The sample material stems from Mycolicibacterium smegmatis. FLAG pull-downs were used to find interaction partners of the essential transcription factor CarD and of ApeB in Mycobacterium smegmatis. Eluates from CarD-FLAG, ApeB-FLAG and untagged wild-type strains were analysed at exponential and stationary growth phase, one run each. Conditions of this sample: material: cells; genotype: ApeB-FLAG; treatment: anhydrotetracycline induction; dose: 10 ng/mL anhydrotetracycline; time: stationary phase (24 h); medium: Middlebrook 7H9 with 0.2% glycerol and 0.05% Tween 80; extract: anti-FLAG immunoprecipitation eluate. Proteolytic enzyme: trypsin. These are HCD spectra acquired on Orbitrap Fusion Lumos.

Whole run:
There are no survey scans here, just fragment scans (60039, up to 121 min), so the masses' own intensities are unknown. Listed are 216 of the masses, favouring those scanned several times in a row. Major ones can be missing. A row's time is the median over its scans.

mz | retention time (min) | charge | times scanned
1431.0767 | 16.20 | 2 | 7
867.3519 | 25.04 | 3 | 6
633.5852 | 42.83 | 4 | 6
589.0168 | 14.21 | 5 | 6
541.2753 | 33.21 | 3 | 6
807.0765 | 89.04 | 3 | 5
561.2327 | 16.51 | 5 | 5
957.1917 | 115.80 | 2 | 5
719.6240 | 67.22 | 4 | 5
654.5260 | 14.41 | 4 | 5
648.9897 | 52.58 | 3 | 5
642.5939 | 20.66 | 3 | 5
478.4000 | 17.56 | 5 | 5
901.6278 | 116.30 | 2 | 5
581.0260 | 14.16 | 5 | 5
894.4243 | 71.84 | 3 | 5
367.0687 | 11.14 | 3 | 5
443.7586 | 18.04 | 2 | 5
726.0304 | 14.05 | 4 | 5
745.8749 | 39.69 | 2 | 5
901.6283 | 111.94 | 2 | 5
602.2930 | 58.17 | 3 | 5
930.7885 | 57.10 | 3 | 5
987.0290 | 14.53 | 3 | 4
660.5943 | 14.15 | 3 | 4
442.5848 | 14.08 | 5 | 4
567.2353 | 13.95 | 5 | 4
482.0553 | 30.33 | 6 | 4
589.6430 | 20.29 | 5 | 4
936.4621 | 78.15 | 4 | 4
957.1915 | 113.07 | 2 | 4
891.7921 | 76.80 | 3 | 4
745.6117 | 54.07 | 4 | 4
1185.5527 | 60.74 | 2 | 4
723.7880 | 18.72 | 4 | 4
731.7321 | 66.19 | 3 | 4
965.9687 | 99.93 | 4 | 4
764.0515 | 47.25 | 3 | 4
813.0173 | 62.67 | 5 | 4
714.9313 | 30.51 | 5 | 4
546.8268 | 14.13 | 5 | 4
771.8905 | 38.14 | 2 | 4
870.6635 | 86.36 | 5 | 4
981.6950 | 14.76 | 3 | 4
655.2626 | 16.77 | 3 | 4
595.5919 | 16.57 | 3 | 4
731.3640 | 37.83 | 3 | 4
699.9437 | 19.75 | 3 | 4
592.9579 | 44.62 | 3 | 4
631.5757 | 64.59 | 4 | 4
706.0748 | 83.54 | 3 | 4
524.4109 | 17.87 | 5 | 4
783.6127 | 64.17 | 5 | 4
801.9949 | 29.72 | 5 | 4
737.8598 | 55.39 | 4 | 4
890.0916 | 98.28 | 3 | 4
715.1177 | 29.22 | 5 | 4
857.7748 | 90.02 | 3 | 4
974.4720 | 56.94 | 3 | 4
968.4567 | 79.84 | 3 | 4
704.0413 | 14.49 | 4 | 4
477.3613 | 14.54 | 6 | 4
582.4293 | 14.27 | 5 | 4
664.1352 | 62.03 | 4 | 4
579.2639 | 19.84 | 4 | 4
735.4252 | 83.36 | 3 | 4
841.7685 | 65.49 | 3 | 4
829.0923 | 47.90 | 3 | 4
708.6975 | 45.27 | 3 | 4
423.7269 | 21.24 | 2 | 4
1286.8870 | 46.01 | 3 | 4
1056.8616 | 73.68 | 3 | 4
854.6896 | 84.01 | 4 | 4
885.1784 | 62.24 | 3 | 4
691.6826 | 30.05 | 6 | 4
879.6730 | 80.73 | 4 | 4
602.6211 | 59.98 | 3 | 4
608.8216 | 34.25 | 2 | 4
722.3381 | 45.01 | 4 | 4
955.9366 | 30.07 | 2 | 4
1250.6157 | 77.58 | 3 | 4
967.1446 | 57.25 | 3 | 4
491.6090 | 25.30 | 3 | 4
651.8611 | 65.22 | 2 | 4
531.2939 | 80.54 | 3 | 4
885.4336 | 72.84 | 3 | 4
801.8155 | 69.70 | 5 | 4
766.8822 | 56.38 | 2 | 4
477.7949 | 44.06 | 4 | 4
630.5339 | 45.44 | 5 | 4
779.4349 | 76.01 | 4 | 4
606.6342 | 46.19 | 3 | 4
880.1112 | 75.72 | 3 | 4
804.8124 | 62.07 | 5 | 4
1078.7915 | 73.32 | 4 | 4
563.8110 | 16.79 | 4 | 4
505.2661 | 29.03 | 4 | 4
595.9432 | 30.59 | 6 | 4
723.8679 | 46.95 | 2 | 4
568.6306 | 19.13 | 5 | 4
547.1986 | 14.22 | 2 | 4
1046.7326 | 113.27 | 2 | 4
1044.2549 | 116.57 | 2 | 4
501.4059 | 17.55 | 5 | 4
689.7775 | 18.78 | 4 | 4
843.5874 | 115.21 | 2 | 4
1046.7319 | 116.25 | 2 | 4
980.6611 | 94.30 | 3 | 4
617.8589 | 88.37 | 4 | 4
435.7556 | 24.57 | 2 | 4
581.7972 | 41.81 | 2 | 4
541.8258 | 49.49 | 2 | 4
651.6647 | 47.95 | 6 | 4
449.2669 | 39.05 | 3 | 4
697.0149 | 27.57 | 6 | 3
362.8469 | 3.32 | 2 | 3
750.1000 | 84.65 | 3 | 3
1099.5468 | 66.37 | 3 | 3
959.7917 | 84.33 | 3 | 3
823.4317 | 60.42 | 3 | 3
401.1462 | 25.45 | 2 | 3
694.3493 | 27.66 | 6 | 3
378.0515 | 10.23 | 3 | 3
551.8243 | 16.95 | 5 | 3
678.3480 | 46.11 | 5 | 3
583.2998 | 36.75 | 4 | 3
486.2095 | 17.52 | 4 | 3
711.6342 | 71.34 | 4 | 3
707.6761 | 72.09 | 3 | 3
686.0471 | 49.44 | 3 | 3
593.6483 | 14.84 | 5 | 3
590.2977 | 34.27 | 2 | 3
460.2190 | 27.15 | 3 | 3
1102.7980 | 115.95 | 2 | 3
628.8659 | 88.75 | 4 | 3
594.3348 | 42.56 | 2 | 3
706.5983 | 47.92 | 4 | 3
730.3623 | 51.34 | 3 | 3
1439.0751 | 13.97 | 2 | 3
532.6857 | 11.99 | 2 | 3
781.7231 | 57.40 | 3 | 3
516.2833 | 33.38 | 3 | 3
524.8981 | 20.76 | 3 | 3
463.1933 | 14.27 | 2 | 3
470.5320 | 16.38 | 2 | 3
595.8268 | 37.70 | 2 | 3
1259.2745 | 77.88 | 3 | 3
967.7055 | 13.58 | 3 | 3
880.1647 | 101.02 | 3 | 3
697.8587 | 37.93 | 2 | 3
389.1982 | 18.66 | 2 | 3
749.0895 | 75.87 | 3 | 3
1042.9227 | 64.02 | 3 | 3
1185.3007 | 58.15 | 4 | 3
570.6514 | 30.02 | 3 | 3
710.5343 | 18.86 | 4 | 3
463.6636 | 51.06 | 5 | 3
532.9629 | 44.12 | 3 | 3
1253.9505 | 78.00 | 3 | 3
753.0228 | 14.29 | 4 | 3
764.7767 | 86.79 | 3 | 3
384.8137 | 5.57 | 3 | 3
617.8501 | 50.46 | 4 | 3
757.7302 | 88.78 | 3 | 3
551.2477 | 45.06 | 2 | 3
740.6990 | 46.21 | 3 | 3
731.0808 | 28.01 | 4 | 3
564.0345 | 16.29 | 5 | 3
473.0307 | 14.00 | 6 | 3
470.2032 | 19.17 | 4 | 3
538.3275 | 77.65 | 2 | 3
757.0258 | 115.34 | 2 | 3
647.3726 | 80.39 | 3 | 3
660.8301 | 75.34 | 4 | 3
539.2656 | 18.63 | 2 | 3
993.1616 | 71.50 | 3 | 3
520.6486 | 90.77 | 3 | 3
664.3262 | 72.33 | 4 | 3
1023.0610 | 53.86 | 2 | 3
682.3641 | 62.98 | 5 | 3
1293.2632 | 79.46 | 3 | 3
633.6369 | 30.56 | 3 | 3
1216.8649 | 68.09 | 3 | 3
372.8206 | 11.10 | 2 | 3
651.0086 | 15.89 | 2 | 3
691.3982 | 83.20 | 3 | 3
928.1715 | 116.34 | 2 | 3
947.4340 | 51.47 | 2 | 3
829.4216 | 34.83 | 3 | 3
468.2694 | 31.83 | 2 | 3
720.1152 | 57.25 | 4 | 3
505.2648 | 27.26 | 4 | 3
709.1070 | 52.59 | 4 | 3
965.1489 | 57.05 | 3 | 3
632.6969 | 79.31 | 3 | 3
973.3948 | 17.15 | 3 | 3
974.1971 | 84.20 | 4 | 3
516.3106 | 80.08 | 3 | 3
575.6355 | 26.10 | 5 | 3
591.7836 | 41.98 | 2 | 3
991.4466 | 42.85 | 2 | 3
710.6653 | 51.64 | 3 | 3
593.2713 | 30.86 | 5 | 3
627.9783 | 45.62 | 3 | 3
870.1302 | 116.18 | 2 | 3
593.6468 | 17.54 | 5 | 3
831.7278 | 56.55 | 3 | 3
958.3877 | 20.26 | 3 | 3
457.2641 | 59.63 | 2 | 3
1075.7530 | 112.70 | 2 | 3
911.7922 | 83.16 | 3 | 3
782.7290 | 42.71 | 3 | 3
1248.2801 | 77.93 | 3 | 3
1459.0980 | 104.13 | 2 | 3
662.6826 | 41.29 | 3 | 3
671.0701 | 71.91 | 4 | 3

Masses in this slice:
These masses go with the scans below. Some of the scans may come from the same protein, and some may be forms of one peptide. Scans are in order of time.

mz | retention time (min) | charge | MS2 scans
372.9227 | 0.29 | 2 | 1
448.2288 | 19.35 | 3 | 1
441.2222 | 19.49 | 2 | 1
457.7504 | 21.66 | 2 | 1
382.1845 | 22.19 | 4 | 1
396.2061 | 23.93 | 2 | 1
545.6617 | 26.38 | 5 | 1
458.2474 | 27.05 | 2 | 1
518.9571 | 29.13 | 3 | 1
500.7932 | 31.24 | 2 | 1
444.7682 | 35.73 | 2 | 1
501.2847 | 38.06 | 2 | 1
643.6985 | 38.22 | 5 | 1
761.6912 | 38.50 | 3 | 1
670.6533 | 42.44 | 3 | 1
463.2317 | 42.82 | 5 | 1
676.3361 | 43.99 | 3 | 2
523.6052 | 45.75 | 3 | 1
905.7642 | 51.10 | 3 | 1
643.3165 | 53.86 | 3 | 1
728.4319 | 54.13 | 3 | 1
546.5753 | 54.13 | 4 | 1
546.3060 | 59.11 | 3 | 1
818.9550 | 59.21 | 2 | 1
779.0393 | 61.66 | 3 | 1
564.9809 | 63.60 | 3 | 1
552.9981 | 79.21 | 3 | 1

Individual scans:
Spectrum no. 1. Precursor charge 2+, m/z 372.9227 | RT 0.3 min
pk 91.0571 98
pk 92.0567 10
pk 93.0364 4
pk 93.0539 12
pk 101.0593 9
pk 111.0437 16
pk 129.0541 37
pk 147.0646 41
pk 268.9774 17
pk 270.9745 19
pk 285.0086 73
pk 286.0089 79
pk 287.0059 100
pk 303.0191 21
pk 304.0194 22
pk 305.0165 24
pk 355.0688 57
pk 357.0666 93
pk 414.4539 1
Candidates, best first: not identified

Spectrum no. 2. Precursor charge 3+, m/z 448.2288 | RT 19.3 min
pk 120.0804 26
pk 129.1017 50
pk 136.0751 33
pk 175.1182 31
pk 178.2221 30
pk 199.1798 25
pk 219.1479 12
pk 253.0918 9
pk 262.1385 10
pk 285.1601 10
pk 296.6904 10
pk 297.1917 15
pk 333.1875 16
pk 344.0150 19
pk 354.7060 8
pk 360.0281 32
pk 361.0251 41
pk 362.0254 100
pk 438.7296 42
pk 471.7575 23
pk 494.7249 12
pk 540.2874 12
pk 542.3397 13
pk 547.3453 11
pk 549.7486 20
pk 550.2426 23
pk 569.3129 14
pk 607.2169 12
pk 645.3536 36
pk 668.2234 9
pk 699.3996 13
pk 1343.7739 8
Candidates, best first:
1. LIQC(+57.02)C(+57.02)VHVGTR - more likely than not, 80%
Interpreted peaks:
y1	175.12
a2	199.18
y5(2+)	285.16
y3	333.19
y8(2+)	494.72
y9-H2O(2+)	549.75
y9-NH3(2+)	550.24
y5	569.31

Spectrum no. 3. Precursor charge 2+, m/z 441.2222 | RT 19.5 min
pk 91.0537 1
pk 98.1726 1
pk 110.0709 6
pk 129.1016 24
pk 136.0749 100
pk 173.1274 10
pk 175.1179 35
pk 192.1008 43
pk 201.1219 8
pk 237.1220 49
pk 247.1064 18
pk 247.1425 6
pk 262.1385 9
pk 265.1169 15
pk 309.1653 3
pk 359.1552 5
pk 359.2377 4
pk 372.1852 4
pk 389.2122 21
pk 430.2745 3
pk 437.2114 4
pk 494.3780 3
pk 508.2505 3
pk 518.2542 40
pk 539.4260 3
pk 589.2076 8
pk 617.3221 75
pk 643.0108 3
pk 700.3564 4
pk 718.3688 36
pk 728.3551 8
Candidates, best first:
1. YTVEVDR - almost certain, 99%
Interpreted peaks:
Y immonium	136.07
internal TV-CO	173.13
y1	175.12
internal TV	201.12
a2	237.12
b2-H2O	247.11
b2	265.12
y5(2+)	309.17
y3-NH3	372.19
y3	389.21
y4	518.25
y5	617.32
y6-H2O	700.36
y6	718.37

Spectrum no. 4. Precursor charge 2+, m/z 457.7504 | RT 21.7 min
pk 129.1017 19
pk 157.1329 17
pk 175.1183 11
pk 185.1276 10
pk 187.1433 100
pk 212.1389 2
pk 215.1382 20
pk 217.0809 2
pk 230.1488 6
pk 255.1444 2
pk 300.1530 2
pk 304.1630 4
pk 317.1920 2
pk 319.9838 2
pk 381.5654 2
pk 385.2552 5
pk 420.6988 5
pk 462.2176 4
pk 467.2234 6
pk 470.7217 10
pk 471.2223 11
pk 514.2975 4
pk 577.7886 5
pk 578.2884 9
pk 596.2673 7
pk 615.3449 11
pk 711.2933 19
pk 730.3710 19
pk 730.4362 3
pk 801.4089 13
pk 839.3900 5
Candidates, best first:
1. IADTEIPR - almost certain, 99%
Interpreted peaks:
a2	157.13
y1	175.12
b2	185.13
y2-NH3	255.14
b3	300.15
y3	385.26
y4	514.30
y5	615.34
y6	730.37
y7	801.41

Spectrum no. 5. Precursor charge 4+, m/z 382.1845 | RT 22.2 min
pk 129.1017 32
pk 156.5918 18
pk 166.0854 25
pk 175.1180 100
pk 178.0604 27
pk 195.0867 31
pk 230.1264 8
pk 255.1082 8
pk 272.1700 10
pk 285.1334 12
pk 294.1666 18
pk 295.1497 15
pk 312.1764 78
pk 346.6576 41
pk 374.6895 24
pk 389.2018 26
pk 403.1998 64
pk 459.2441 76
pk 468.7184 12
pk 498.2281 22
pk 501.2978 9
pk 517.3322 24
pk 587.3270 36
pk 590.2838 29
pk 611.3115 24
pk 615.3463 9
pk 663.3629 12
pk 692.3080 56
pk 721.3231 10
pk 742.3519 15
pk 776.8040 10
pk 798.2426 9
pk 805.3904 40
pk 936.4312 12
Candidates, best first:
1. GHDRPEIMMFHR - almost certain, 99%
Interpreted peaks:
y2(2+)	156.59
y1	175.12
b2	195.09
y3(2+)	230.13
internal FH	285.13
y2-H2O	294.17
y2-NH3	295.15
y2	312.18
b6(2+)	346.66
b7(2+)	403.20
y3	459.24
b8(2+)	468.72
internal DRPE	498.23
y4	590.28
b6	692.31
y5	721.32
b7	805.39
b8	936.43

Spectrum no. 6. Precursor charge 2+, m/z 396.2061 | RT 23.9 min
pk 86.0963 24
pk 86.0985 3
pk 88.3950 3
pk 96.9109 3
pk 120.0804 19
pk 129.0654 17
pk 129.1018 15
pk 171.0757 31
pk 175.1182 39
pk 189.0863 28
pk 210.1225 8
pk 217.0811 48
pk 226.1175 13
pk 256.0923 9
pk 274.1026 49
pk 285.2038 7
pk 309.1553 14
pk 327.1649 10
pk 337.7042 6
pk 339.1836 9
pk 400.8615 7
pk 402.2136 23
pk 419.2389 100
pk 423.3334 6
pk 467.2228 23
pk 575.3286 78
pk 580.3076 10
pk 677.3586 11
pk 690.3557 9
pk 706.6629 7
Candidates, best first:
1. TDGVPFR - highly likely, 85%
Interpreted peaks:
F immonium	120.08
y1	175.12
a2	189.09
b2	217.08
b3-H2O	256.09
b3	274.10
y3-NH3	402.21
y3	419.24
y5	575.33
y6	690.36

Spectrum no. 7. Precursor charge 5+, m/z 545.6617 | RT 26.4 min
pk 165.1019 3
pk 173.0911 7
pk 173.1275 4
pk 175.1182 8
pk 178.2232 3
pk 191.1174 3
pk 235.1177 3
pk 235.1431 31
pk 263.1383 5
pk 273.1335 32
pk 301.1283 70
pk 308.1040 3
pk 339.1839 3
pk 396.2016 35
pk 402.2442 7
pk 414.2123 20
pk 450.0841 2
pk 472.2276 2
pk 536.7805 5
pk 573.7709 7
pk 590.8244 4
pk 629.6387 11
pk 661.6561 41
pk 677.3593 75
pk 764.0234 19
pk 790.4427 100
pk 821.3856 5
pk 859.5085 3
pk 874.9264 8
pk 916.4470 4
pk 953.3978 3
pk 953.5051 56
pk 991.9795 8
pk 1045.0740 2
Candidates, best first:
1. YVTAFC(+57.02)PHC(+57.02)HAEAPERPLADVQR - highly likely, 90%
Interpreted peaks:
y1	175.12
a2	235.14
b2	263.14
y3	402.24
y10(2+)	590.82
y17(3+)	661.66
y19(3+)	764.02
y21(3+)	821.39
y15(2+)	874.93
y17(2+)	991.98
Likely interfering peptide: HYLPIYER (2+), giving b2 301.13, b3 414.21, y5 677.36, y6 790.44, y7 953.51

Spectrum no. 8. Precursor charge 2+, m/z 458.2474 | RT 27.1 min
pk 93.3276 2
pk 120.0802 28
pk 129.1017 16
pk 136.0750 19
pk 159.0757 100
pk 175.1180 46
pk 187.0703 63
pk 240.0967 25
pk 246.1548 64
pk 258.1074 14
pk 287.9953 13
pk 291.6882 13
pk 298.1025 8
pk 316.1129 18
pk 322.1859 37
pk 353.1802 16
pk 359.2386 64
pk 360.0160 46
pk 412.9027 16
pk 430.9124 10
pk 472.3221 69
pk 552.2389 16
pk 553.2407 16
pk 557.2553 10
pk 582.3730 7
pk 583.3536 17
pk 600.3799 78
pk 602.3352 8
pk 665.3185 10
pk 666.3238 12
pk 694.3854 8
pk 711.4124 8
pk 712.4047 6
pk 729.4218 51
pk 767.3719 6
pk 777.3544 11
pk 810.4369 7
Candidates, best first:
1. DAEQLIAR - almost certain, 98%
Interpreted peaks:
a2	159.08
y1	175.12
b2	187.07
internal EQ-H2O	240.10
y2	246.15
internal EQ	258.11
b3-H2O	298.10
b3	316.11
y3	359.24
y4	472.32
b5	557.26
y5-NH3	583.35
y5	600.38
y6-H2O	711.41
y6	729.42

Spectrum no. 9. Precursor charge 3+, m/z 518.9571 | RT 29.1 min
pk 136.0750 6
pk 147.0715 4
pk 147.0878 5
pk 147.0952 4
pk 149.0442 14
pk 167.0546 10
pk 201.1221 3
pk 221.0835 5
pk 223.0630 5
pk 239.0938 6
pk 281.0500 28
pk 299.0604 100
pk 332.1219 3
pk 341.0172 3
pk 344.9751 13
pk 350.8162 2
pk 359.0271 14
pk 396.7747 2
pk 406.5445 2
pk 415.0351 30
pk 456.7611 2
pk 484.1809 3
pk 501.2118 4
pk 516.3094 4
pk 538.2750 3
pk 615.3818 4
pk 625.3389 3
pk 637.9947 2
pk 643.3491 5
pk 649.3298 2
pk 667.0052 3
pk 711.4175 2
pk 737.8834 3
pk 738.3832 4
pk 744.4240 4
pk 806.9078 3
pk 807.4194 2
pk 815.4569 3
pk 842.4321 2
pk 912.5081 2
Candidates, best first:
1. RAGVATSPAEVIEVR - highly likely, 90%
Interpreted peaks:
y8(2+)	456.76
y4	516.31
y5	615.38
b7-H2O	625.34
b7	643.35
y6	744.42
y7	815.46
y8	912.51

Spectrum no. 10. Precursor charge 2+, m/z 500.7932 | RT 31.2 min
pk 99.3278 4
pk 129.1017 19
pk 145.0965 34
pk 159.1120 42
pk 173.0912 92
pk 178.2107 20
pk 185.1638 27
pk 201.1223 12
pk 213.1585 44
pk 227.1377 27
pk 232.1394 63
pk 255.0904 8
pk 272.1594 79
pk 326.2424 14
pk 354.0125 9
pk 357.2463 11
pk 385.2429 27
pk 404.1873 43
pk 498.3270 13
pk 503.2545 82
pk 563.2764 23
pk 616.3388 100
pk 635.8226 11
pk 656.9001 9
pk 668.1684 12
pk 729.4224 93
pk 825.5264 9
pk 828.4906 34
Candidates, best first:
1. TAVLIVGDGR - almost certain, 99%
Interpreted peaks:
a2	145.10
b2	173.09
internal VL-CO	185.16
internal VL	213.16
y2	232.14
b3	272.16
internal VLI	326.24
a4	357.25
b4	385.24
y4	404.19
b5	498.33
y5	503.25
y6	616.34
y7	729.42
y8	828.49

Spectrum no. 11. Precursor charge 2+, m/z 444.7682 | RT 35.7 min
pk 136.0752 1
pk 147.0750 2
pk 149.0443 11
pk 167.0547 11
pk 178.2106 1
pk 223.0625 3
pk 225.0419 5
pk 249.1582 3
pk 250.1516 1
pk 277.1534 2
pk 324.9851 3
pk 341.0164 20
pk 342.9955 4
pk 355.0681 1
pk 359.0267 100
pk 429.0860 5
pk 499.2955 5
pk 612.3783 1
Candidates, best first:
1. YLIPVAGR - highly likely, 90%
Interpreted peaks:
Y immonium	136.08
a2	249.16
y5(2+)	250.15
b2	277.15
y5	499.30
y6	612.38

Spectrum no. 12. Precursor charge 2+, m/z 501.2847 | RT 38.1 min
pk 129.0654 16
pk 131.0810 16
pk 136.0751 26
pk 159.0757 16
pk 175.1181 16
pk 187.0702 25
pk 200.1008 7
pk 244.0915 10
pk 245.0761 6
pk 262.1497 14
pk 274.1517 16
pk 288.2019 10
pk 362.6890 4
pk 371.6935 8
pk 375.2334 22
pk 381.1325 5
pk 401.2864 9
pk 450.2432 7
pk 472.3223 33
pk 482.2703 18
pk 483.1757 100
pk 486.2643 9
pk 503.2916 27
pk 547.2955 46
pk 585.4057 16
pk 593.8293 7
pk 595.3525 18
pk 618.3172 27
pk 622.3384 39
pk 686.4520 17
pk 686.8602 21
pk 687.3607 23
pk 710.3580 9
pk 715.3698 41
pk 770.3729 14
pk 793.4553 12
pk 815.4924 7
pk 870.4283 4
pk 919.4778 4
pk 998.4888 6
Candidates, best first:
1. ADETLALIR - almost certain, 99%
Interpreted peaks:
a2	159.08
y1	175.12
b2	187.07
y2	288.20
y3	401.29
y4	472.32
y5	585.41
y6	686.45
y7	815.49

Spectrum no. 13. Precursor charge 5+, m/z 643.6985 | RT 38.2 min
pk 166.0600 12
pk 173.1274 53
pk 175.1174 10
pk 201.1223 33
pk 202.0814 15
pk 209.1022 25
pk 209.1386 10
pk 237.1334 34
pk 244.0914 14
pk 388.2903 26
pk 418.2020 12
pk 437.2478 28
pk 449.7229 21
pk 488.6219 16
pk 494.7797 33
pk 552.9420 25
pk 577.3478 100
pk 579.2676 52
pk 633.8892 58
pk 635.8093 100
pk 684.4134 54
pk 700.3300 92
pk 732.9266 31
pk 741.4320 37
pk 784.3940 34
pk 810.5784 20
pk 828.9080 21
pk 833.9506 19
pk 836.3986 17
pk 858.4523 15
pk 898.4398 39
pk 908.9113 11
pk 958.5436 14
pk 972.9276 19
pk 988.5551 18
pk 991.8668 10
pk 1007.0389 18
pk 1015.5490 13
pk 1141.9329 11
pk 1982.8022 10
Candidates, best first:
1. AHTGSGLPDHLEIDEDQEIGRYAEYNER - highly likely, 90%
Interpreted peaks:
y1	175.12
internal GSG	202.08
b2	209.10
y3	418.20
y9(2+)	579.27
y10(2+)	635.81
y11(2+)	700.33
b18(2+)	972.93

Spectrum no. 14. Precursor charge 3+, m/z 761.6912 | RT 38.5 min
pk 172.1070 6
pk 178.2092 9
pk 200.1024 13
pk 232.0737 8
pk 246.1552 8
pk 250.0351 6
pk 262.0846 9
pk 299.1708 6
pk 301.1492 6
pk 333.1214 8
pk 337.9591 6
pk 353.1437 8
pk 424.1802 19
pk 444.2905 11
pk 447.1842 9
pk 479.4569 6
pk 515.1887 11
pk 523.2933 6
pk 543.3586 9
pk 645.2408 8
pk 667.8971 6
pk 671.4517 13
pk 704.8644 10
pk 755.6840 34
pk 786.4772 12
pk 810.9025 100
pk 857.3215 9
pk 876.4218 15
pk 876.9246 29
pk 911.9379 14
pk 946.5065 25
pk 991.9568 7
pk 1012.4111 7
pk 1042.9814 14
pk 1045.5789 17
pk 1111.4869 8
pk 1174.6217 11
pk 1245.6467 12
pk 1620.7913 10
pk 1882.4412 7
Candidates, best first:
1. QATC(+57.02)AMPDYAEVC(+57.02)DKVVVAR - almost certain, 99%
Interpreted peaks:
a2	172.11
b2	200.10
internal C(+57.02)A	232.07
y2	246.16
internal TC(+57.02)	262.08
b3	301.15
internal ATC(+57.02)	333.12
y4	444.29
internal PDYA	447.18
b5-NH3	515.19
y9(2+)	523.29
y5	543.36
b6-H2O	645.24
y6	671.45
y12(2+)	704.86
prec-H2O(3+)	755.68
y7	786.48
y14(2+)	810.90
b8-H2O	857.32
y15(2+)	876.42
y15(2+) isotope	876.92
y16(2+)	911.94
y8	946.51
y17(2+)	991.96
y9	1045.58
y10	1174.62
y11	1245.65
y14	1620.79

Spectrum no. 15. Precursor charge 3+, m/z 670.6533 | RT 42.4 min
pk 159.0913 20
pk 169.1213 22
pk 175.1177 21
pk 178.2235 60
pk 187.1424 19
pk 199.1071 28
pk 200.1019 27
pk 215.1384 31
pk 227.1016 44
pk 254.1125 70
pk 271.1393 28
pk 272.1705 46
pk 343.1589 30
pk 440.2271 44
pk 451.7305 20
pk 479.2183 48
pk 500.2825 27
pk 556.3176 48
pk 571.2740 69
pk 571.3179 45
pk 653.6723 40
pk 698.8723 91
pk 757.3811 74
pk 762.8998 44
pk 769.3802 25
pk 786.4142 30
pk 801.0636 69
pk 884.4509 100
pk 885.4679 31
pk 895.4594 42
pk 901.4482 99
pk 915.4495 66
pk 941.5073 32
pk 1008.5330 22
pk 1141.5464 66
Candidates, best first:
1. (+42.01)-TQADNSPLPESAGEAEVPR - highly likely, 90%
Interpreted peaks:
y1	175.12
b2-H2O	254.11
y2	272.17
b3	343.16
y4	500.28
y11(2+)	571.27
y5	571.32
y7	757.38
y9	915.45
y11	1141.55

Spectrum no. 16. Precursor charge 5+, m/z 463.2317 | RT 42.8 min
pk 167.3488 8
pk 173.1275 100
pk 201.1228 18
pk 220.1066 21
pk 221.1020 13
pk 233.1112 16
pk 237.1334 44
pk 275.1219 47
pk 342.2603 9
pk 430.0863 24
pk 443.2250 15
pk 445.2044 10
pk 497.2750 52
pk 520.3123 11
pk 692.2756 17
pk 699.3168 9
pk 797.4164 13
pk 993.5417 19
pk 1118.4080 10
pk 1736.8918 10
Candidates, best first: unassigned

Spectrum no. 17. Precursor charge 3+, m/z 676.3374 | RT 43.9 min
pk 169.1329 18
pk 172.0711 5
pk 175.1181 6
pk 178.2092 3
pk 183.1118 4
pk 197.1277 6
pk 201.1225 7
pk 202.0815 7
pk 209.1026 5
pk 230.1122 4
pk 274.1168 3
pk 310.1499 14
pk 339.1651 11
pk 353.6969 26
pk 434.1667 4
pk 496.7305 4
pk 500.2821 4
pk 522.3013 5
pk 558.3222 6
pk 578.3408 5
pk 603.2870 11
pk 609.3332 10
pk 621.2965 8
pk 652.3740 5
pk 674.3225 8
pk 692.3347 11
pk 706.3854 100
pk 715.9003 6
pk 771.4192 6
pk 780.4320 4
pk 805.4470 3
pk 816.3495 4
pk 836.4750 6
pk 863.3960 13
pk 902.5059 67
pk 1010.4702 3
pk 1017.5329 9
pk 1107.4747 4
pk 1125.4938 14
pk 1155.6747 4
Candidates, best first:
1. AHTPDVAGNFDPVPSAYLR - almost certain, 99%
Interpreted peaks:
internal PV-CO	169.13
internal GN	172.07
y1	175.12
internal PV	197.13
b2	209.10
b3	310.15
y6(2+)	353.70
internal GNFD	434.17
b10-H2O(2+)	496.73
y4	522.30
b6-H2O	603.29
y5	609.33
b6	621.30
b7-H2O	674.32
b7	692.33
y6	706.39
y7	805.45
b9	863.40
y8	902.51
b10	1010.47
y9	1017.53
b11-H2O	1107.47
b11	1125.49

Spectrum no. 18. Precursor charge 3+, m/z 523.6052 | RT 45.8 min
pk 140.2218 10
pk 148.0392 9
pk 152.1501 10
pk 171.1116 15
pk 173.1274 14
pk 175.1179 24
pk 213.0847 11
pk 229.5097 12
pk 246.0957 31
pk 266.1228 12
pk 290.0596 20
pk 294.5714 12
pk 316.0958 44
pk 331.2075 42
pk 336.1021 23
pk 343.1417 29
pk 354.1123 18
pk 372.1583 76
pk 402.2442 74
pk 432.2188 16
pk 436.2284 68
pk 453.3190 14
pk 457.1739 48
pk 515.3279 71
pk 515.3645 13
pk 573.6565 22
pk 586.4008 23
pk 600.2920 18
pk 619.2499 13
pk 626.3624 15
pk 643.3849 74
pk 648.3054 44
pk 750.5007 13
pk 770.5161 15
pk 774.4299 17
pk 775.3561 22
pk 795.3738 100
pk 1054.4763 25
Candidates, best first:
1. HQAVPDFMQIAGVR - almost certain, 99%
Interpreted peaks:
internal AV	171.11
y1	175.12
internal PD	213.08
b2	266.12
y3	331.21
y4	402.24
b4	436.23
y5	515.33
internal PDFMQ	619.25
y6-NH3	626.36
y6	643.38
b6	648.31
y7	774.43
b7	795.37
b9	1054.48

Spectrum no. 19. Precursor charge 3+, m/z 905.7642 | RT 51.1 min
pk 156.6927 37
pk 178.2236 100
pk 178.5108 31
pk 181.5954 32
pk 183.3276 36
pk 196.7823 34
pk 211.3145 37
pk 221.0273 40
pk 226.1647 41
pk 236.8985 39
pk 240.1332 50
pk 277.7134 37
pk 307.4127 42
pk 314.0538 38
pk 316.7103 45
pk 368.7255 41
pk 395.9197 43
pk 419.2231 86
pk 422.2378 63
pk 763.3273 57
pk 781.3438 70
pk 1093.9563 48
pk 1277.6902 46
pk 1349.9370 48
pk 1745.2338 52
Candidates, best first: no peptide assigned

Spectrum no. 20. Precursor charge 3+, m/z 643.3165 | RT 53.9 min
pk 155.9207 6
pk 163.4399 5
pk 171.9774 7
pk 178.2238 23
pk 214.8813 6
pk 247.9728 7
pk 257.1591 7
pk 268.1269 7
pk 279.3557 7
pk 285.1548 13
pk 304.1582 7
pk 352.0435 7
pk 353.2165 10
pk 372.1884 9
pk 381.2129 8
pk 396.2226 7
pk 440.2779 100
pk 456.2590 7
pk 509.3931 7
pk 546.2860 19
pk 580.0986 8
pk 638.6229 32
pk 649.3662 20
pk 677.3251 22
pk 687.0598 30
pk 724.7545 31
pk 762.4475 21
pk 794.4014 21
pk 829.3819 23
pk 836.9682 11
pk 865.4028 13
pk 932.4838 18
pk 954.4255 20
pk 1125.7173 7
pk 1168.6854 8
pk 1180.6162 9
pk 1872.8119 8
Candidates, best first:
1. LTVKPFMDMSTMIEER - highly likely, 90%
Interpreted peaks:
y2	304.16
y4	546.29
y5	677.33
y7	865.40
b8	932.48

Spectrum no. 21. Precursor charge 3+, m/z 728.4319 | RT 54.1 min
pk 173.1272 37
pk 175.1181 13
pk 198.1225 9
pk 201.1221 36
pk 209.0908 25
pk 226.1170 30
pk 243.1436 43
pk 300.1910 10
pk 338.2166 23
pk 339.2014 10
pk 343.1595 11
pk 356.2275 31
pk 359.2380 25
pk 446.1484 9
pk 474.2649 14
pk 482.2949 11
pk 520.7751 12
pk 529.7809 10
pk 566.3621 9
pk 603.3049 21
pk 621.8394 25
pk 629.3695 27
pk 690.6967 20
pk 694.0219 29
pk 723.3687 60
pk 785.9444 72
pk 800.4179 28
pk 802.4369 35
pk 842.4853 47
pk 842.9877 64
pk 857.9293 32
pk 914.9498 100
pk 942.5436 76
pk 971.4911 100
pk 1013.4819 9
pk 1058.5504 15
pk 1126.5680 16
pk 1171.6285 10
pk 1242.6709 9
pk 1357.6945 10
Candidates, best first:
1. SLVSLIGAESLKDKLGLVANR - highly likely, 90%
Interpreted peaks:
a2	173.13
y1	175.12
b2	201.12
b3	300.19
b5-H2O	482.29
y6	629.37
y15(2+)	785.94
y16(2+)	842.49
y16(2+) isotope	842.99
y18(2+)	942.54
Likely interfering peptide: NKLNDLEDALQQAKEDLAR (3+), giving b2 243.14, b3 356.23, y3 359.24, y4 474.26, y5 603.30, y7 802.44, b9 1013.48, y9 1058.55, b10 1126.57, y10 1171.63, y11 1242.67, y12 1357.69

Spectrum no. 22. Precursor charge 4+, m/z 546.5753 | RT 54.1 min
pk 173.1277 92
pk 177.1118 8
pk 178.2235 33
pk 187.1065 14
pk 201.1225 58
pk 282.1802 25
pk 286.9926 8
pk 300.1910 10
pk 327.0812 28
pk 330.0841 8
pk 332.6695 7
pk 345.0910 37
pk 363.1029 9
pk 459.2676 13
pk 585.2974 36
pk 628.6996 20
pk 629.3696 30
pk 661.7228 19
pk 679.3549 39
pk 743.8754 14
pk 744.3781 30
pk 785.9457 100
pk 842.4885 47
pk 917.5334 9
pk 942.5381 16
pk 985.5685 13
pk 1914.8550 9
The same neutral mass as scan 21, in a different charge state and at about the same time. Shared peaks include scan 21's b2, b3, y6, y15(2+), y16(2+) and y18(2+).
Candidates, best first:
1. SLVSLIGAESLKDKLGLVANR - highly likely, 90%
Interpreted peaks:
a2	173.13
internal VS	187.11
b2	201.12
b3-H2O	282.18
b3	300.19
y4	459.27
y18(3+)	628.70
y6	629.37
y19(3+)	661.72
y15(2+)	785.95
y16(2+)	842.49
y18(2+)	942.54
y9	985.57

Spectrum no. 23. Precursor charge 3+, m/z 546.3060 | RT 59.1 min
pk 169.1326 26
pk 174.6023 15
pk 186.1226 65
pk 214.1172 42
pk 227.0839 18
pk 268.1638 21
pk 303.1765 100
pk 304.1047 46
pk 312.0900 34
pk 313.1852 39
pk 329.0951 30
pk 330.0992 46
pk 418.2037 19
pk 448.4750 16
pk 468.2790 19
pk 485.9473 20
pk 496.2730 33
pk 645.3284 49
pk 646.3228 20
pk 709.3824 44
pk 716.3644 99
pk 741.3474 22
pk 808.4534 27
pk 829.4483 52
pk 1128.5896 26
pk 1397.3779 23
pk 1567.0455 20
Candidates, best first:
1. NVVPVAEVLANIDQR - almost certain, 99%
Interpreted peaks:
a2	186.12
b2	214.12
internal PVA	268.16
y2	303.18
b3	313.19
y3	418.20
internal PVAEV	496.27
y5	645.33
b7	709.38
y6	716.36
b8	808.45
y7	829.45
y10	1128.59

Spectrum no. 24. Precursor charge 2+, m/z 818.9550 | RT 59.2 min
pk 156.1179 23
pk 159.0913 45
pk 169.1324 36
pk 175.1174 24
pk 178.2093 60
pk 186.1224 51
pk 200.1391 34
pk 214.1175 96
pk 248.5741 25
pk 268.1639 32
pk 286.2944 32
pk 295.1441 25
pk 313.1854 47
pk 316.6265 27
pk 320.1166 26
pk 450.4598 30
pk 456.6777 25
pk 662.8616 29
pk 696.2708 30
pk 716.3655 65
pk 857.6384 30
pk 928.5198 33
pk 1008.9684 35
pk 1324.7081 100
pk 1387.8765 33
Same neutral mass as scan 23, at another charge and at about the same time. Recurring here: that scan's b2, b3 and y6.
Candidates, best first:
1. NVVPVAEVLANIDQR - highly likely, 90%
Interpreted peaks:
y1	175.12
a2	186.12
b2	214.12
internal PVA	268.16
b3	313.19
y12(2+)	662.86
y6	716.37
y8	928.52
y12	1324.71

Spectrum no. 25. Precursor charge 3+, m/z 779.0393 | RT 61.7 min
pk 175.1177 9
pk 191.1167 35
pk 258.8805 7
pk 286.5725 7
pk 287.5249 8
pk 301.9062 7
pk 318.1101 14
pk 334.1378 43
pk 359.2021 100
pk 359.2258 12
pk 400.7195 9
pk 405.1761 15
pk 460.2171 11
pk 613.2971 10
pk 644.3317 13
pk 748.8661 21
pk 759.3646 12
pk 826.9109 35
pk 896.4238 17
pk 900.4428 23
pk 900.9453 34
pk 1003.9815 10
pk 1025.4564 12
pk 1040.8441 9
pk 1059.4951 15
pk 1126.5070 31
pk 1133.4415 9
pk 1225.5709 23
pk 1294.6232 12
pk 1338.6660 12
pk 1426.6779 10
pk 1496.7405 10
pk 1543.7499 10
Candidates, best first:
1. AFDAMFGVASIVTEHDVADPSR - almost certain, 99%
Interpreted peaks:
y1	175.12
a2	191.12
internal DAM	318.11
b3	334.14
y3	359.20
b4	405.18
y11(2+)	613.30
y6	644.33
y14(2+)	748.87
y7	759.36
y16(2+)	826.91
y8	896.42
y17(2+)	900.44
y17(2+) isotope	900.95
y9	1025.46
y10	1126.51
y11	1225.57
y12	1338.67
y14	1496.74

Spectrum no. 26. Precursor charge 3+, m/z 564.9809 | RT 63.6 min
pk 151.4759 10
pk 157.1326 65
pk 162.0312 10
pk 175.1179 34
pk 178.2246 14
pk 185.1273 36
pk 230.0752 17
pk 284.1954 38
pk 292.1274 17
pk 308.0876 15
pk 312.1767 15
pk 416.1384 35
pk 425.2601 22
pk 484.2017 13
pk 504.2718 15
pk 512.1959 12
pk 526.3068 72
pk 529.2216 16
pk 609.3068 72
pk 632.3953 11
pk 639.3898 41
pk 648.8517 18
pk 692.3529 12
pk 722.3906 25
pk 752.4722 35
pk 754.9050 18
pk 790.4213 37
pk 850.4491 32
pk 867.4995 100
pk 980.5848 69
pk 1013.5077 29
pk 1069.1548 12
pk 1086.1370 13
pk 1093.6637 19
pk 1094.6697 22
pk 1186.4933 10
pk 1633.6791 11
Candidates, best first:
1. IANDDALLDLLTLHR - almost certain, 99%
Interpreted peaks:
a2	157.13
y1	175.12
b2	185.13
internal ND	230.08
y2	312.18
internal ANDD	416.14
y3	425.26
b5-NH3	512.20
y4	526.31
b5	529.22
y5	639.39
y6	752.47
y13(2+)	754.91
y14(2+)	790.42
y7	867.50
y8	980.58
y9	1093.66
y9 isotope	1094.67

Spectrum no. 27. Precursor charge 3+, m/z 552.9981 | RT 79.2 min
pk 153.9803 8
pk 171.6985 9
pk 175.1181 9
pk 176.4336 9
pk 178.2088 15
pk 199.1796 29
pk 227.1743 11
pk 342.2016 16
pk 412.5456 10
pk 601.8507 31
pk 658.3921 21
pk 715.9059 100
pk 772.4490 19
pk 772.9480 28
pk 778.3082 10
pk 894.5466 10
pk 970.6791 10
Candidates, best first:
1. ILDLVAAAFGELLRR - highly likely, 90%
Interpreted peaks:
y1	175.12
a2	199.18
b2	227.17
b3	342.20
y11(2+)	601.85
y12(2+)	658.39
y13(2+)	715.91
y14(2+)	772.45
y14(2+) isotope	772.95

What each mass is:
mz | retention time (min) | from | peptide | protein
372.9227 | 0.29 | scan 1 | not assigned | -
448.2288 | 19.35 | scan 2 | LIQC(+57.02)C(+57.02)VHVGTR (uncertain) | Radical SAM domain protein (A0R3B3), if the peptide is right
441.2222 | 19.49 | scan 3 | YTVEVDR | VWA containing CoxE-like protein (A0R5M1)
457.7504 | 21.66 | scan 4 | IADTEIPR | Radical SAM domain protein (A0R3B3)
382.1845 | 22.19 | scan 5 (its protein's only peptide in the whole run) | GHDRPEIMMFHR | Proline rich protein (A0R5N5) (rests on one peptide)
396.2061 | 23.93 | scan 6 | TDGVPFR | VWA containing CoxE-like protein (A0R5M1)
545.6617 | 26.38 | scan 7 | YVTAFC(+57.02)PHC(+57.02)HAEAPERPLADVQR | Radical SAM domain protein (A0R3B3)
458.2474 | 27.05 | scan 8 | DAEQLIAR | VWA containing CoxE-like protein (A0R5M1)
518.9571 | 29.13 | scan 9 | RAGVATSPAEVIEVR | VWA containing CoxE-like protein (A0R5M1)
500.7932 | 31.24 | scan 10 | TAVLIVGDGR | VWA containing CoxE-like protein (A0R5M1)
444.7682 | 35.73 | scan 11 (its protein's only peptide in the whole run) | YLIPVAGR | alcohol dehydrogenase (A0QZ66) (rests on one peptide)
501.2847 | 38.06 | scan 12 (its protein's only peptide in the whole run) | ADETLALIR | Conserved membrane protein (I7FX00) (rests on one peptide)
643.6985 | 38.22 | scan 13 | AHTGSGLPDHLEIDEDQEIGRYAEYNER | VWA containing CoxE-like protein (A0R5M1)
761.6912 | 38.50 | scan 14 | QATC(+57.02)AMPDYAEVC(+57.02)DKVVVAR | VWA containing CoxE-like protein (A0R5M1)
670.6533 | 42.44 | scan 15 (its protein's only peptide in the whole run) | (+42.01)-TQADNSPLPESAGEAEVPR | Conserved integral membrane alanine and leucine rich protein (I7FK83) (rests on one peptide)
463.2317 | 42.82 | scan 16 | not assigned | -
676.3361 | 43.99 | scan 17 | AHTPDVAGNFDPVPSAYLR | Radical SAM domain protein (A0R3B3)
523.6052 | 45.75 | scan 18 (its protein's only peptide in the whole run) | HQAVPDFMQIAGVR | Branched-chain amino acid ABC transporter permease protein (I7GA72) (rests on one peptide)
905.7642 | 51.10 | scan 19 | not assigned | -
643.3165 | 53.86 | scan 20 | LTVKPFMDMSTMIEER | Radical SAM domain protein (A0R3B3)
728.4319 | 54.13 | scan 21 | SLVSLIGAESLKDKLGLVANR | Radical SAM domain protein (A0R3B3)
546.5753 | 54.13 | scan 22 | SLVSLIGAESLKDKLGLVANR | Radical SAM domain protein (A0R3B3)
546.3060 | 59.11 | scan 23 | NVVPVAEVLANIDQR | Radical SAM domain protein (A0R3B3)
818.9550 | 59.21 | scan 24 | NVVPVAEVLANIDQR | Radical SAM domain protein (A0R3B3)
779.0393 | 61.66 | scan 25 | AFDAMFGVASIVTEHDVADPSR | VWA containing CoxE-like protein (A0R5M1)
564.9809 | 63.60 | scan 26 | IANDDALLDLLTLHR | Radical SAM domain protein (A0R3B3)
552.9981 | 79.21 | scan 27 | ILDLVAAAFGELLRR | VWA containing CoxE-like protein (A0R5M1)

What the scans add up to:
- Scans 3, 6, 8, 9, 10, 13, 14, 25 and 27: 9 peptides of VWA containing CoxE-like protein (MSMEG_6240, A0R5M1). These scans cover residues 6-34, 69-118, 168-174, 307-313, 418-427 and 461-488 of its 497 residues.
- Scans 4, 7, 17, 20, 21, 22, 23, 24 and 26: 7 peptides of Radical SAM domain protein (MSMEG_5410, A0R3B3). These scans cover residues 15-37, 84-102, 140-154, 202-216, 358-386 and 455-470 of its 522 residues. Scan 2 may belong here too.